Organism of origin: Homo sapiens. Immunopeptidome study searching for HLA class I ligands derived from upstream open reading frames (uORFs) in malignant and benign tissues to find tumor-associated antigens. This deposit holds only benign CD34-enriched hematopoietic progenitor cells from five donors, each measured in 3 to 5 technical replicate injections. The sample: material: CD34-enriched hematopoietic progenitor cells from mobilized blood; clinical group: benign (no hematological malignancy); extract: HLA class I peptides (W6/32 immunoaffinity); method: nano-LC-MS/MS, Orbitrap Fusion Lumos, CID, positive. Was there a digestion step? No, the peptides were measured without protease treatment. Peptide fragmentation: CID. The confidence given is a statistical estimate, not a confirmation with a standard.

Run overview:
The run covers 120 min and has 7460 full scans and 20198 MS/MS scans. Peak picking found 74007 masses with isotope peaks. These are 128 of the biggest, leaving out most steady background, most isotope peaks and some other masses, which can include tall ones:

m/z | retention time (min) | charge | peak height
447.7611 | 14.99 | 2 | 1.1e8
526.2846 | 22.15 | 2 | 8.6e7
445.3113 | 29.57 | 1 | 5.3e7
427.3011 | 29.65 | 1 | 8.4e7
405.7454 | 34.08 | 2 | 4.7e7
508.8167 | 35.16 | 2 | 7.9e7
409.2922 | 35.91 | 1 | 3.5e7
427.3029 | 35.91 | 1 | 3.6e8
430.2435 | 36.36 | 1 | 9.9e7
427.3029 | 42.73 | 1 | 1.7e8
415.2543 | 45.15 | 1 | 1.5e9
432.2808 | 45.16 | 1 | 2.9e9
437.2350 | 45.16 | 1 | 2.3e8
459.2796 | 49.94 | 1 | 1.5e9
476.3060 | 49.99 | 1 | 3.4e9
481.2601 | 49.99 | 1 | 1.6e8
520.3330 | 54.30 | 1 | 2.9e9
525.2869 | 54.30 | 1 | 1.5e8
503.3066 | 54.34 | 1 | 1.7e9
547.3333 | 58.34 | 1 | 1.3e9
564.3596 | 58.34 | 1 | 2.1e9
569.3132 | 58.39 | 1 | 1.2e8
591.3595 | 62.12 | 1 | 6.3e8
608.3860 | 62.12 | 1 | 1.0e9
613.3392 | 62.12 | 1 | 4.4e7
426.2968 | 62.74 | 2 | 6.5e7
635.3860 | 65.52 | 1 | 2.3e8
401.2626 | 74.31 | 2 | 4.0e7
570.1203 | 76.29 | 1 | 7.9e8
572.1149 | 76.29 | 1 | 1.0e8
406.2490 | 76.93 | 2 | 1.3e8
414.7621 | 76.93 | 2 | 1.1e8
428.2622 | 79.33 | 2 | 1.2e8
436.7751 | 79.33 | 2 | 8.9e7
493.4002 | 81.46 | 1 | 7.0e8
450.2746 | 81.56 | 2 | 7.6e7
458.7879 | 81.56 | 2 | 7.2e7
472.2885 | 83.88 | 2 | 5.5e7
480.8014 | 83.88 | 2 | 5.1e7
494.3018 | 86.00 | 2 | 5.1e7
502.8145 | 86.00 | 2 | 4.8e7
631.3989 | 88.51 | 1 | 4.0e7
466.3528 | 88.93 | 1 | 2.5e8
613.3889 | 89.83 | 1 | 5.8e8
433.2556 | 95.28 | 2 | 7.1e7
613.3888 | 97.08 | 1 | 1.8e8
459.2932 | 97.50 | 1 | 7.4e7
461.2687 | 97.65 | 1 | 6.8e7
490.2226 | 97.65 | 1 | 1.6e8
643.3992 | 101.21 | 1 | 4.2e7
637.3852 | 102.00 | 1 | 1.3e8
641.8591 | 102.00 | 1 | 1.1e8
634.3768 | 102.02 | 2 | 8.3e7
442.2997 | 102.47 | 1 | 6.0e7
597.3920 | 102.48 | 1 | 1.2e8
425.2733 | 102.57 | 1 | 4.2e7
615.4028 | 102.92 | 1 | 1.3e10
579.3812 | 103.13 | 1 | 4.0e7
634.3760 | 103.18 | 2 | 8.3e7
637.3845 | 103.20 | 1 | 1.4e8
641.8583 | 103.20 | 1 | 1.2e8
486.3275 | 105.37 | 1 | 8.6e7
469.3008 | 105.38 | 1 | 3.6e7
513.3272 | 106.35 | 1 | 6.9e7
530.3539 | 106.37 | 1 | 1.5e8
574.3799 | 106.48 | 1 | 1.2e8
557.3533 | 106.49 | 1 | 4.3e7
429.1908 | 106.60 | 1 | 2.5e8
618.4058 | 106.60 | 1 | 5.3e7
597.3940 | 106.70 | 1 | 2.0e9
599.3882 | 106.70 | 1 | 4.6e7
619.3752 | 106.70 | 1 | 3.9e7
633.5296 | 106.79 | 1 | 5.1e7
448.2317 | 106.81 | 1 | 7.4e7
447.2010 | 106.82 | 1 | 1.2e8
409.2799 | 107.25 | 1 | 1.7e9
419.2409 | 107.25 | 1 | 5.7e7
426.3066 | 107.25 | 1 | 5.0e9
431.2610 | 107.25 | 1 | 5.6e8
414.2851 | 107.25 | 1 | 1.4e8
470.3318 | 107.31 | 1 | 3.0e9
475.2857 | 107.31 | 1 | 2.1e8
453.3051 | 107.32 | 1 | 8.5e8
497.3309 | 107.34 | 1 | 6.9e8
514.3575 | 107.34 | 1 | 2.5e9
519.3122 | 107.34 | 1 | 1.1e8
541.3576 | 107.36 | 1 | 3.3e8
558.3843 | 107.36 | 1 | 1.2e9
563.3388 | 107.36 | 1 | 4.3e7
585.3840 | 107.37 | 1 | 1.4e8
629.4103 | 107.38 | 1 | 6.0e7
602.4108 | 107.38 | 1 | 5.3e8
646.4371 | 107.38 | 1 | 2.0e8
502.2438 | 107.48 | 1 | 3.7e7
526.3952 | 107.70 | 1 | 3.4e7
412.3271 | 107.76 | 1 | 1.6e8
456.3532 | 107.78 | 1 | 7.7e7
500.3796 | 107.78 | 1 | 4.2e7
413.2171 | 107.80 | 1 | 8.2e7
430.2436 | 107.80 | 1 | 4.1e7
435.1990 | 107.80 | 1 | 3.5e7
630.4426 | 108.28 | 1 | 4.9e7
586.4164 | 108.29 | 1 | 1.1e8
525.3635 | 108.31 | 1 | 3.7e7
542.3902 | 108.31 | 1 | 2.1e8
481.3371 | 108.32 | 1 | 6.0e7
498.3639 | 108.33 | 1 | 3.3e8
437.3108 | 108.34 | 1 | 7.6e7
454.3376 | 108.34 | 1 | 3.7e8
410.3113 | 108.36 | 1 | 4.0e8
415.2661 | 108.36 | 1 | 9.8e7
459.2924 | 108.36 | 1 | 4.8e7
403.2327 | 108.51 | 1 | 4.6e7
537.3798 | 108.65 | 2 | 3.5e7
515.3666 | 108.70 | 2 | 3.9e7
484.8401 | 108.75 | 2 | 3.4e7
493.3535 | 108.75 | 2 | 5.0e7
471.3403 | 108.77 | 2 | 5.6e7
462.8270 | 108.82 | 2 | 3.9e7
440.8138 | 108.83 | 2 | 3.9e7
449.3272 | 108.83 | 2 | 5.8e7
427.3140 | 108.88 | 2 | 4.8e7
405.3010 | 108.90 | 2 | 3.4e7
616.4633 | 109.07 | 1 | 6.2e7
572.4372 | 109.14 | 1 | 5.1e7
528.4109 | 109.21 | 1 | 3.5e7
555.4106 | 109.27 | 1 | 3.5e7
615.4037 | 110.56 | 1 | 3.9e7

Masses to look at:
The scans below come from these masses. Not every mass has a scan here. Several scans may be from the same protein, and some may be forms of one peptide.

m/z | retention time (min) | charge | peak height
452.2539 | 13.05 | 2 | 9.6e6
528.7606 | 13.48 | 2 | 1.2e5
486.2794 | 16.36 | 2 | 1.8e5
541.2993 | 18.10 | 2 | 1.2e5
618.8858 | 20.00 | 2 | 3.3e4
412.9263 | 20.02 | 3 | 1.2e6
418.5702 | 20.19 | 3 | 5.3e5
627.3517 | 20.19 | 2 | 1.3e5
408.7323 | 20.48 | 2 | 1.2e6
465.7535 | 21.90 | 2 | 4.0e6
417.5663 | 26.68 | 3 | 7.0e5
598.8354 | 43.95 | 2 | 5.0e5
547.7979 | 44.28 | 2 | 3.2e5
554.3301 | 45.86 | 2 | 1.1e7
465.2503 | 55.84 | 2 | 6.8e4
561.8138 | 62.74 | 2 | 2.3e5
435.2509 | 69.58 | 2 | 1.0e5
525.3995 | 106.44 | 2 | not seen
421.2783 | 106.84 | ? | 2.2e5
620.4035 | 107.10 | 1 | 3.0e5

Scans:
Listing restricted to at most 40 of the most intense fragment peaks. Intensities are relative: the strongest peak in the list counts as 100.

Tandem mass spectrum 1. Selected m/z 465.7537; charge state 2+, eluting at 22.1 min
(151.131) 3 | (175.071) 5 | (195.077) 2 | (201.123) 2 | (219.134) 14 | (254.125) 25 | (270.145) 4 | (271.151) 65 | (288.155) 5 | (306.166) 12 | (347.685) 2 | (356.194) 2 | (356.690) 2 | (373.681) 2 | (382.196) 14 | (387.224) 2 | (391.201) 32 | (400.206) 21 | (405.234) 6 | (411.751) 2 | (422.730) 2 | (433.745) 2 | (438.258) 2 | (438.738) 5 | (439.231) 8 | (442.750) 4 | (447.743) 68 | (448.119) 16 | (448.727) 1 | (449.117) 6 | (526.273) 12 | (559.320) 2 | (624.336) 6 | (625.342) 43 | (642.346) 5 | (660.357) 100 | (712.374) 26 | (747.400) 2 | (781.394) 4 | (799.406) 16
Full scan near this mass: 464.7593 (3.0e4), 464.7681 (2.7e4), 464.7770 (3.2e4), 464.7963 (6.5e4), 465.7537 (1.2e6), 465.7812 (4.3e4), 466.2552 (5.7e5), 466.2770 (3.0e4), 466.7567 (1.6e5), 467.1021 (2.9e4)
Likeliest peptide: NRPGTVSSL, confident
Protein: Protein DEK (DEK, P35659)
Annotated peaks: 175.071 = internal SS | 201.123 = y2-18 | 219.134 = y2 | 254.125 = b2-17 | 271.151 = b2 | 288.155 = y3-18 | 306.166 = y3 | 347.685 = b7-18^2 | 356.690 = b7^2 | 387.224 = y4-18 | 391.201 = b8-18^2 | 400.206 = b8^2 | 405.234 = y4 | 526.273 = b5 | 625.342 = b6 | 642.346 = y7-18 | 660.357 = y7 | 712.374 = b7 | 781.394 = b8-18 | 799.406 = b8

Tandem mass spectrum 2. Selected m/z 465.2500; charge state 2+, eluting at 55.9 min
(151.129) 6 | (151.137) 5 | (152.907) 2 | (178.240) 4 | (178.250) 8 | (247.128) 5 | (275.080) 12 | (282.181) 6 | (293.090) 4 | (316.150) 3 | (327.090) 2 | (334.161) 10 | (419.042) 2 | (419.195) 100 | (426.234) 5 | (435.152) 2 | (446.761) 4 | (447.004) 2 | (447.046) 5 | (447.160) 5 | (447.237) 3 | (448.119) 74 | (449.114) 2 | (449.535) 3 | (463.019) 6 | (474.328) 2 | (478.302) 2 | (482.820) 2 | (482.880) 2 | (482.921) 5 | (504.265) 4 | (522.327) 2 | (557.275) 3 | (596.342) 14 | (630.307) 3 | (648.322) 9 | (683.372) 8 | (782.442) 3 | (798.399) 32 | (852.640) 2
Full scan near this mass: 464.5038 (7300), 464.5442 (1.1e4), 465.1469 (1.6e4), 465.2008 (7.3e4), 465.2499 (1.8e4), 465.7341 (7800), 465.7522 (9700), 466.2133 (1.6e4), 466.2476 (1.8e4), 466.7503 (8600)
Likeliest peptide: APIGSGLSDL, confident
Protein: AP-1 complex subunit beta-1 (AP1B1, Q10567)
Annotated peaks: 247.128 = y2 | 282.181 = b3 | 316.150 = y3-18 | 334.161 = y3 | 426.234 = b5 | 504.265 = y5 | 596.342 = b7 | 630.307 = y7-18 | 648.322 = y7 | 683.372 = b8 | 798.399 = b9

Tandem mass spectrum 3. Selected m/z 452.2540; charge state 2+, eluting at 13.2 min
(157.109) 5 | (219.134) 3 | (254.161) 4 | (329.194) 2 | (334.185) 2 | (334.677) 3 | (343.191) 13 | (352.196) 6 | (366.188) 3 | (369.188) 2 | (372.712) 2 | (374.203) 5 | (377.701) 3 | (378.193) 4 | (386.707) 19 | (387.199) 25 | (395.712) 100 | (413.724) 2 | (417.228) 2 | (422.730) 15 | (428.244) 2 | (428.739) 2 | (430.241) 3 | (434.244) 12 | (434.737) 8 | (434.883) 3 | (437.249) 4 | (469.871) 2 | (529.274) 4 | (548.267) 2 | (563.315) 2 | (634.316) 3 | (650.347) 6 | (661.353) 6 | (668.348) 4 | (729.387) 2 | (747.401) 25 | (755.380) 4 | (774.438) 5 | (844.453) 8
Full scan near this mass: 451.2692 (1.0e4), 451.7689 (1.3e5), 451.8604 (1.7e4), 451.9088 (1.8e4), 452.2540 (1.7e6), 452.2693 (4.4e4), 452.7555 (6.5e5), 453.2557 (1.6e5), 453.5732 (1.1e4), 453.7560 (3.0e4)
Likeliest peptide: RPSTSRSL, confident
Protein: Vimentin (VIM, P08670)
Annotated peaks: 219.134 = y2 | 254.161 = b2 | 334.185 = b6-18^2 | 334.677 = b6-17^2 | 343.191 = b6^2 | 374.203 = y7^2 | 377.701 = b7-18^2 | 378.193 = b7-17^2 | 386.707 = b7^2 | 529.274 = b5 | 563.315 = y5 | 650.347 = y6 | 668.348 = b6-17 | 729.387 = y7-18 | 747.401 = y7 | 755.380 = b7-17

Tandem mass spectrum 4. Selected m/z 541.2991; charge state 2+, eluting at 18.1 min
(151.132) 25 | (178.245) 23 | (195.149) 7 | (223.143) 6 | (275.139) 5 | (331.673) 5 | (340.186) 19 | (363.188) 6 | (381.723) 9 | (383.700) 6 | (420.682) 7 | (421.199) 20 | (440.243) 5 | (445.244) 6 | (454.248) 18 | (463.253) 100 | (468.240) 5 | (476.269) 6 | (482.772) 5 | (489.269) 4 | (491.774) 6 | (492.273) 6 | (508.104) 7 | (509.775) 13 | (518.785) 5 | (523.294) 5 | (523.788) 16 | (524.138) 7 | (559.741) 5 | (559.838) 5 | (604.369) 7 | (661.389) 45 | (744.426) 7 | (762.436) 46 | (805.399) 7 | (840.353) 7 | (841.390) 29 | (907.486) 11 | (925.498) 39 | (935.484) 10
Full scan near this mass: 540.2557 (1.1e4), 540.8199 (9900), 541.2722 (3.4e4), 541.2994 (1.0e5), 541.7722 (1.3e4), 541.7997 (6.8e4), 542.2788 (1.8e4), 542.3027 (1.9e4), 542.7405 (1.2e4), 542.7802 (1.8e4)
Likeliest peptide: none found

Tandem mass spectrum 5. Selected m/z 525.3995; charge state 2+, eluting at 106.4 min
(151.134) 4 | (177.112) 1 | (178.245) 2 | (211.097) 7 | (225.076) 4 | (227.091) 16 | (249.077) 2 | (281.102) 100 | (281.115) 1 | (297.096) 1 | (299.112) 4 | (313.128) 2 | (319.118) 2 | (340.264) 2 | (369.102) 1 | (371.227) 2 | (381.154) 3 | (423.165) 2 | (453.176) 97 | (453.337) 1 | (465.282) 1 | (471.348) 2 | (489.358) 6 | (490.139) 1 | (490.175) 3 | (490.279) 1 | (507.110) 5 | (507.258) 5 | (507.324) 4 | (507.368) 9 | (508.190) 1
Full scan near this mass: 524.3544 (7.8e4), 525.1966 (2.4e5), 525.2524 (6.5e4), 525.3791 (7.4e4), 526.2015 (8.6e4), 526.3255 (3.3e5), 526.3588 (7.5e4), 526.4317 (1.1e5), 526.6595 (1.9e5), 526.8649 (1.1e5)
Likeliest peptide: none found

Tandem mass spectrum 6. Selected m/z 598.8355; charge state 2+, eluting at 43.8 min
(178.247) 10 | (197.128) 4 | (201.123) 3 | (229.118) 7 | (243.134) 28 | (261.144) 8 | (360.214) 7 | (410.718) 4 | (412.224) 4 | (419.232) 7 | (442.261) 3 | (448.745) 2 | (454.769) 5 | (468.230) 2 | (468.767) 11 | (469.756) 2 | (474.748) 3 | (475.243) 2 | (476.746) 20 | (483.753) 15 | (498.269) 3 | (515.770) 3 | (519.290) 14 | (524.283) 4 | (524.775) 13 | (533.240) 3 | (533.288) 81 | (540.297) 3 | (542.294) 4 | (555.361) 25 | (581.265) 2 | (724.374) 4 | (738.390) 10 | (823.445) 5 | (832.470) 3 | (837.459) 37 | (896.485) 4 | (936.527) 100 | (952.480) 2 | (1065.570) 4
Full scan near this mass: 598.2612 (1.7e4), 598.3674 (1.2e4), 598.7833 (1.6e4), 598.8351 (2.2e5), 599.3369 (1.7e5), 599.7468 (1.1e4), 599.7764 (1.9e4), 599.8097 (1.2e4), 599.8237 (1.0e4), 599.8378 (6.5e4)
Likeliest peptide: LPRENQVVEL, confident
Protein: G-patch domain and KOW motifs-containing protein (GPKOW, Q92917)
Annotated peaks: 201.123 = internal VE-28 | 229.118 = internal VE | 243.134 = y2-18 | 261.144 = y2 | 360.214 = y3 | 410.718 = b7-17^2 | 419.232 = b7^2 | 468.767 = b8^2 | 524.283 = b9-18^2 | 524.775 = b9-17^2 | 533.288 = b9^2 | 542.294 = y9^2 | 724.374 = internal PRENQV | 738.390 = b6 | 837.459 = b7 | 936.527 = b8 | 1065.570 = b9

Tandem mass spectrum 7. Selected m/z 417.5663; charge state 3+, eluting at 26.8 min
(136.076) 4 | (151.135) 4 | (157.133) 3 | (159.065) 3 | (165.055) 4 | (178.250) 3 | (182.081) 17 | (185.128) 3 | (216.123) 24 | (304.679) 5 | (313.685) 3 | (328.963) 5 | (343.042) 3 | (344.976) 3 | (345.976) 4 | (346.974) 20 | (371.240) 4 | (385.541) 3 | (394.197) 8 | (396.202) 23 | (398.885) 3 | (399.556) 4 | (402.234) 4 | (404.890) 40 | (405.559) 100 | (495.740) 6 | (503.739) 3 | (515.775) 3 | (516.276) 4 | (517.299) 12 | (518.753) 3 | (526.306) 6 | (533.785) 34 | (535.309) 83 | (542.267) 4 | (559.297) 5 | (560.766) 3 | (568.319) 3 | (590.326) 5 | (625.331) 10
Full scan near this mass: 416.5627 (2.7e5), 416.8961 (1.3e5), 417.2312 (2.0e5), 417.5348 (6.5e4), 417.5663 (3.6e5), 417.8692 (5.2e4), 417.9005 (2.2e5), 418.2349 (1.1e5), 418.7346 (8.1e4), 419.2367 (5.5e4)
Likeliest peptide: ALRPSTSRSLY, probable
Protein: Vimentin (VIM, P08670)
Annotated peaks: 136.076 = imm. Y | 157.133 = a2 | 182.081 = y1 | 185.128 = b2 | 304.679 = b6-18^2 | 313.685 = b6^2 | 526.306 = b10-18^2 | 533.785 = y9^2 | 535.309 = b10^2 | 590.326 = y10^2 | 625.331 = y5

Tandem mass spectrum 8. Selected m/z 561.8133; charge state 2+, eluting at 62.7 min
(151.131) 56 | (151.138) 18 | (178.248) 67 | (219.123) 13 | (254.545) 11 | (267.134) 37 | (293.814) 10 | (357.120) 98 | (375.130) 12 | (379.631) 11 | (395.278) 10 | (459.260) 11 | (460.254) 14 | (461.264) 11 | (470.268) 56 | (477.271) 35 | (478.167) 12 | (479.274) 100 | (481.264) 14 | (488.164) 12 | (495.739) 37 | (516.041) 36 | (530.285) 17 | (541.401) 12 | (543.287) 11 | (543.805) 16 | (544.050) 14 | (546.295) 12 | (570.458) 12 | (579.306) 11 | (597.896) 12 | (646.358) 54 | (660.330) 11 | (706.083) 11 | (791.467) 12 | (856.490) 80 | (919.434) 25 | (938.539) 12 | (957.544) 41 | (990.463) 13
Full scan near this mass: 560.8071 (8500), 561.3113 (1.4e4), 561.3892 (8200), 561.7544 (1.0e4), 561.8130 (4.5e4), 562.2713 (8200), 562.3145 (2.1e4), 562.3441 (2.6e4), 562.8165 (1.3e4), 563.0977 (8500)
Likeliest peptide: SPFKVSPLTF, confident
Protein: Caveolae-associated protein 2 (CAVIN2, O95810)
Annotated peaks: 267.134 = y2 | 459.260 = y4-18 | 460.254 = b4 | 461.264 = y8-17^2 | 470.268 = b9-18^2 | 477.271 = y4 | 479.274 = b9^2 | 546.295 = y5-18 | 646.358 = b6 | 791.467 = y7 | 856.490 = b8 | 938.539 = y8 | 957.544 = b9

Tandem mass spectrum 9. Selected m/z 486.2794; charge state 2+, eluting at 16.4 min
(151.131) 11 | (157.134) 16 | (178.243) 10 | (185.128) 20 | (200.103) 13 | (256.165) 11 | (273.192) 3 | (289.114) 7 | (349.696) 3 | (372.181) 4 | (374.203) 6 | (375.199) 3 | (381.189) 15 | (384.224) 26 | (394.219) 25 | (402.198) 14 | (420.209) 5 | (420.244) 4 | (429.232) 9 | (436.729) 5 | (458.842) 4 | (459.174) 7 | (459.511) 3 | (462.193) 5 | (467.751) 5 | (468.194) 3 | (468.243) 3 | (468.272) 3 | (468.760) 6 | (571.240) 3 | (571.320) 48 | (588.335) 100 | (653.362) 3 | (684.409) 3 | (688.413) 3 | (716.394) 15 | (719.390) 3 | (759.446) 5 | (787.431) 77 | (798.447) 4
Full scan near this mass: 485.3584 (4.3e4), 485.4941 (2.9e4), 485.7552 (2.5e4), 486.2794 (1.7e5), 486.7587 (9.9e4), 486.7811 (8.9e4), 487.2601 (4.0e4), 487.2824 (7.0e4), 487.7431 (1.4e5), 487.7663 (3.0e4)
Likeliest peptide: AIAQPATTAK, confident
Protein: Alpha-ketoglutarate-dependent dioxygenase alkB homolog 3 (ALKBH3, Q96Q83)
Annotated peaks: 157.134 = a2 | 185.128 = b2 | 200.103 = internal AQ | 256.165 = b3 | 349.696 = y7-18^2 | 384.224 = b4 | 394.219 = y8^2 | 420.244 = y4 | 588.335 = y6 | 653.362 = b7 | 716.394 = y7 | 787.431 = y8
Probably mixed in: SSNLPVNNK/2 at m/z 486.76, with 289.114 = b3 | 375.199 = y3 | 402.198 = b4 | 571.320 = y5 | 684.409 = y6 | 798.447 = y7

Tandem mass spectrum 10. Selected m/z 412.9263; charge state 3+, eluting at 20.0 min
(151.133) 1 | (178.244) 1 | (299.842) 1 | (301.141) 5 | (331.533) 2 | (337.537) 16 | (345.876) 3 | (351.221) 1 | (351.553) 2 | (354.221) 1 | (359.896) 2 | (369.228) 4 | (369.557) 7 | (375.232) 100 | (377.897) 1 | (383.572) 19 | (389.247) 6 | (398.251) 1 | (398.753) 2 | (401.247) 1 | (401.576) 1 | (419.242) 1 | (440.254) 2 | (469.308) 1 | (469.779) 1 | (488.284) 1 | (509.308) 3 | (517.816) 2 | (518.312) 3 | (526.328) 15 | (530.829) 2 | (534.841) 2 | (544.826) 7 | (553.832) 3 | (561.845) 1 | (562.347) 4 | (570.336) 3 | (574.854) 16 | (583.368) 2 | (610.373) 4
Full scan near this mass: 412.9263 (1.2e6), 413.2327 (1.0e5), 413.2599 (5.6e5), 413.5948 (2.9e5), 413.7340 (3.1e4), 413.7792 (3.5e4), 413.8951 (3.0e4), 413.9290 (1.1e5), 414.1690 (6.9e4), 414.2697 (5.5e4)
Likeliest peptide: APNQRRRLLL, probable
Protein: tRNA (34-2'-O)-methyltransferase regulator WDR6 (WDR6, Q9NNW5)
Annotated peaks: 389.247 = y9^3 | 440.254 = b7^2 | 469.308 = y7-17^2 | 488.284 = b8-17^2 | 526.328 = y8-17^2 | 534.841 = y8^2 | 544.826 = b9-17^2 | 574.854 = y9-17^2 | 583.368 = y9^2

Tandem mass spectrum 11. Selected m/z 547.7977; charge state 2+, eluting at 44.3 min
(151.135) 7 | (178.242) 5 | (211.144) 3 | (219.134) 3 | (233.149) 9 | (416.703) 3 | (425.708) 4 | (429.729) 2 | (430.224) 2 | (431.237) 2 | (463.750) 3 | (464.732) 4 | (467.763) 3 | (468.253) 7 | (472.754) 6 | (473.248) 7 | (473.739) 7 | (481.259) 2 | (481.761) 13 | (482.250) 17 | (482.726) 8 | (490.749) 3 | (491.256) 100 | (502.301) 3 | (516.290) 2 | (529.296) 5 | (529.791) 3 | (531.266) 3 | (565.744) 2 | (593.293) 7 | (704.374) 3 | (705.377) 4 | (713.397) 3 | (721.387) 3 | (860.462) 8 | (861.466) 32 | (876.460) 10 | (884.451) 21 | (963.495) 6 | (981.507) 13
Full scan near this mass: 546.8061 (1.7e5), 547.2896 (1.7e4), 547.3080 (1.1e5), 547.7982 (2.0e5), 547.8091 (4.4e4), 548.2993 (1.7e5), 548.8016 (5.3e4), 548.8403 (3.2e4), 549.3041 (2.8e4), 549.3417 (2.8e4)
Likeliest peptide: IPYKPNYSL, confident
Protein: Oxysterol-binding protein 1 (OSBP, P22059)
Annotated peaks: 211.144 = b2 | 219.134 = y2 | 429.729 = b7-18^2 | 430.224 = b7-17^2 | 473.248 = b8-18^2 | 473.739 = b8-17^2 | 482.250 = b8^2 | 491.256 = y8^2 | 502.301 = b4 | 593.293 = y5 | 713.397 = b6 | 721.387 = y6 | 876.460 = b7 | 884.451 = y7 | 963.495 = b8 | 981.507 = y8

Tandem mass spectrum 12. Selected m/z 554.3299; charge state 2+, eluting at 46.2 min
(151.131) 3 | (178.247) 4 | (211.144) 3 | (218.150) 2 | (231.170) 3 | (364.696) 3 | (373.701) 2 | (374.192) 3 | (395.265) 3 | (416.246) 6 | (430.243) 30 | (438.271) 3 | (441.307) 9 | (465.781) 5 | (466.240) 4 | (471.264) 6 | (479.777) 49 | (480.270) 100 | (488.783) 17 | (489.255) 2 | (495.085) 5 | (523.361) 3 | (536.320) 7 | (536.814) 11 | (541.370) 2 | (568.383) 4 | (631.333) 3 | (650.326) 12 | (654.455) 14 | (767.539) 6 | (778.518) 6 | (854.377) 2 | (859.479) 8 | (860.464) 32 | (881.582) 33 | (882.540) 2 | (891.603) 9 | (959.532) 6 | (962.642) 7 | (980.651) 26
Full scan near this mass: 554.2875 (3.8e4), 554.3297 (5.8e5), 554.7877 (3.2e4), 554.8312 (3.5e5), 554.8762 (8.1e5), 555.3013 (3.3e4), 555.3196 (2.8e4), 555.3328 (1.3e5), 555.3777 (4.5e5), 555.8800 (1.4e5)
Likeliest peptide: QPRTPSPLVL, probable
Protein: Lymphocyte-specific protein 1 (LSP1, P33241)
Annotated peaks: 211.144 = internal PL | 231.170 = y2 | 373.701 = b7-18^2 | 374.192 = b7-17^2 | 430.243 = b8-18^2 | 441.307 = y4 | 466.240 = b4-17 | 479.777 = b9-18^2 | 480.270 = b9-17^2 | 488.783 = b9^2 | 650.326 = b6-17 | 859.479 = b8-18 | 860.464 = b8-17 | 882.540 = y8 | 959.532 = b9-17

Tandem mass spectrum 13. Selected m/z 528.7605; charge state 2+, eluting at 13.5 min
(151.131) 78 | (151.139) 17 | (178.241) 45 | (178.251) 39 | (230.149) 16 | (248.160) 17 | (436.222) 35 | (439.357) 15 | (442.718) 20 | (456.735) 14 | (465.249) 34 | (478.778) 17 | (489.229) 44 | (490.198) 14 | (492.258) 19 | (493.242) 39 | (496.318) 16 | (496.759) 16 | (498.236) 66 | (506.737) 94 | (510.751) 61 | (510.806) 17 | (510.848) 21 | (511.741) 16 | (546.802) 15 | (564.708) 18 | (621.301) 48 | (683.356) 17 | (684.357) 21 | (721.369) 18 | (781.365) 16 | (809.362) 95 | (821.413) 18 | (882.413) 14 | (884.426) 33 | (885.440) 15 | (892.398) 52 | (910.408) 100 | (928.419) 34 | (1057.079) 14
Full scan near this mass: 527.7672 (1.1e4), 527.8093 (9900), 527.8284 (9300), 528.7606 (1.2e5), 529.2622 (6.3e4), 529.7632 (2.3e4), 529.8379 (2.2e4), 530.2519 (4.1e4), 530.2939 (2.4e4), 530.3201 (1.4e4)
Likeliest peptide: ATYREGMTK, confident
Protein: Proteasome subunit beta type-6 (PSMB6, P28072)
Annotated peaks: 230.149 = y2-18 | 248.160 = y2 | 436.222 = y4 | 442.718 = y7^2 | 492.258 = b4 | 493.242 = y8^2 | 621.301 = b5 | 721.369 = y6 | 781.365 = a7 | 809.362 = b7 | 882.413 = a8 | 884.426 = y7 | 892.398 = b8-18 | 910.408 = b8

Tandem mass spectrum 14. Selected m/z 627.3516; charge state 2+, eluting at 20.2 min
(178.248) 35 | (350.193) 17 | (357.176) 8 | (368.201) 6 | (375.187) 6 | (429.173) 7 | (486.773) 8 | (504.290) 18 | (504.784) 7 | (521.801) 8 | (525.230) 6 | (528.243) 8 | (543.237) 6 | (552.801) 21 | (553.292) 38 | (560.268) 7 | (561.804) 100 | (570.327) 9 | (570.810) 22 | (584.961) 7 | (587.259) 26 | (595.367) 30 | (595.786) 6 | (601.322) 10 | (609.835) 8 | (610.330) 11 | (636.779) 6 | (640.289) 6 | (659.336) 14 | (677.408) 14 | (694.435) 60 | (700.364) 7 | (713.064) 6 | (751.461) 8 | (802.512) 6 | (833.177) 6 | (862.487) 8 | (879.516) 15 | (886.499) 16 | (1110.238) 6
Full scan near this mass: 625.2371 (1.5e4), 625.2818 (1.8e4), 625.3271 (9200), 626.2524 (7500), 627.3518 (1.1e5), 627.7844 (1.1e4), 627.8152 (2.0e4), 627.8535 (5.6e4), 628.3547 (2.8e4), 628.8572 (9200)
Likeliest peptide: NPRKVVGQQDL, confident
Protein: TBC1 domain family member 5 (TBC1D5, Q92609)
Annotated peaks: 350.193 = b3-18 | 357.176 = y3-18 | 368.201 = b3 | 375.187 = y3 | 429.173 = internal GQQD | 504.290 = b9^2 | 521.801 = y9^2 | 543.237 = y5-17 | 552.801 = b10-18^2 | 553.292 = b10-17^2 | 560.268 = y5 | 561.804 = b10^2 | 570.327 = y10^2 | 595.367 = b5 | 659.336 = y6 | 677.408 = b6-17 | 694.435 = b6 | 751.461 = b7 | 862.487 = b8-17 | 879.516 = b8 | 886.499 = y8

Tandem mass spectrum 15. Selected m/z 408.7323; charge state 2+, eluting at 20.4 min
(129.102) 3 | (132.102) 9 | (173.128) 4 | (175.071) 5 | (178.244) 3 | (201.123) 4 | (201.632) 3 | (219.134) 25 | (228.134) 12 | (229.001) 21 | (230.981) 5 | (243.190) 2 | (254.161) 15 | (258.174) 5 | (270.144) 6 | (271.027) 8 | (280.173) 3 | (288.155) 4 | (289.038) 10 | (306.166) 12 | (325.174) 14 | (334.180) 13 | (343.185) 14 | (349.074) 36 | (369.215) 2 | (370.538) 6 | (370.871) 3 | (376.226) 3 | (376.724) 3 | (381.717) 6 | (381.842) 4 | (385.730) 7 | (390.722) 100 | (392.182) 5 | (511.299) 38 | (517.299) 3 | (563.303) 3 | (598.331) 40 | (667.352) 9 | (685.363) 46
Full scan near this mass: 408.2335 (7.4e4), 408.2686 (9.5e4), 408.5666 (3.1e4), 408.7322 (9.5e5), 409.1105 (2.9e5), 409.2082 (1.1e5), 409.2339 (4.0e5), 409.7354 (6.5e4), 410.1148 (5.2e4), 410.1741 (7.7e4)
Compared with scan 1, the neutral mass is about 114.04 Da lighter. The peaks in common include that scan's y2 and y3. Shifted by that mass, divided by the ion's charge: scan 1's b6 to 511.299 (b5 here), b7 to 598.331 (b6 here), b8 to 685.363 (b7 here), b8^2 to 343.185 (b7^2 here).
Likeliest peptide: RPGTVSSL, probable
Protein: Protein DEK (DEK, P35659)
Annotated peaks: 132.102 = y1 | 175.071 = internal SS | 201.123 = y2-18 | 219.134 = y2 | 254.161 = b2 | 288.155 = y3-18 | 306.166 = y3 | 334.180 = b7-18^2 | 343.185 = b7^2 | 511.299 = b5 | 563.303 = y6 | 598.331 = b6 | 667.352 = b7-18 | 685.363 = b7

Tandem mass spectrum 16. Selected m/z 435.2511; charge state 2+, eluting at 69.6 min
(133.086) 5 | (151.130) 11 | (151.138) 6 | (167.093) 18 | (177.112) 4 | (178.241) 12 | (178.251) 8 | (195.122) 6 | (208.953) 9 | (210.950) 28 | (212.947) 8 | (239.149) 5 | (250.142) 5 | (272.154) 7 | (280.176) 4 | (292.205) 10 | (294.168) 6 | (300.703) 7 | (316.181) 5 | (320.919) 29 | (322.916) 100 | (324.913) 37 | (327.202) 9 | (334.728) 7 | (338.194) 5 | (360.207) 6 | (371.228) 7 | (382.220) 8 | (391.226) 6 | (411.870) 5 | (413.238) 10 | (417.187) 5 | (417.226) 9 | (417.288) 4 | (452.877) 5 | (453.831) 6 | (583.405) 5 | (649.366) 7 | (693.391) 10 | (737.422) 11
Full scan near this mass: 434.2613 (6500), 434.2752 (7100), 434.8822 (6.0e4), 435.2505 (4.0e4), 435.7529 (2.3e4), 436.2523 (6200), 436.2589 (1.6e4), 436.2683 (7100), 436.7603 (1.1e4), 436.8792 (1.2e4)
Likeliest peptide: no confident match

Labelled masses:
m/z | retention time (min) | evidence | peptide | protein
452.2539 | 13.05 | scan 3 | RPSTSRSL | VIM
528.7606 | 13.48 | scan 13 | ATYREGMTK | PSMB6
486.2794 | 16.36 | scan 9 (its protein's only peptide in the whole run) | AIAQPATTAK | ALKBH3 (rests on one peptide)
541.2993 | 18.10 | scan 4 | unassigned | -
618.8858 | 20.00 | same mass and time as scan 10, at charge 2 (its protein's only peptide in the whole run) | APNQRRRLLL | WDR6 (rests on one peptide)
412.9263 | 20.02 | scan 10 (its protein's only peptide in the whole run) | APNQRRRLLL | WDR6 (rests on one peptide)
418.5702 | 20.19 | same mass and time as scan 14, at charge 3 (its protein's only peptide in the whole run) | NPRKVVGQQDL | TBC1D5 (rests on one peptide)
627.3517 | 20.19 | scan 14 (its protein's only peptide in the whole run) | NPRKVVGQQDL | TBC1D5 (rests on one peptide)
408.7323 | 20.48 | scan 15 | RPGTVSSL | DEK
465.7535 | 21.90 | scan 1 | NRPGTVSSL | DEK
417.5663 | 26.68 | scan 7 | ALRPSTSRSLY | VIM
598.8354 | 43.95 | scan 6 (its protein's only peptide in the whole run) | LPRENQVVEL | GPKOW (rests on one peptide)
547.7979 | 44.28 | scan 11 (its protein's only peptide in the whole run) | IPYKPNYSL | OSBP (rests on one peptide)
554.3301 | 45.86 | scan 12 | QPRTPSPLVL | LSP1
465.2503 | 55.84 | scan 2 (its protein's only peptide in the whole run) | APIGSGLSDL | AP1B1 (rests on one peptide)
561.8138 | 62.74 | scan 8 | SPFKVSPLTF | CAVIN2
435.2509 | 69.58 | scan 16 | unassigned | -
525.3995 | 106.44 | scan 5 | unassigned | -
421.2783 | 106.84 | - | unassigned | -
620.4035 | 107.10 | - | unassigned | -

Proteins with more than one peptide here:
- Scans 1 and 15: 2 peptides of Protein DEK (DEK, P35659). These scans cover residues 115-123 of its 375 residues.
- Scans 3 and 7: 2 peptides of Vimentin (VIM, P08670). These scans cover residues 43-53 of its 466 residues.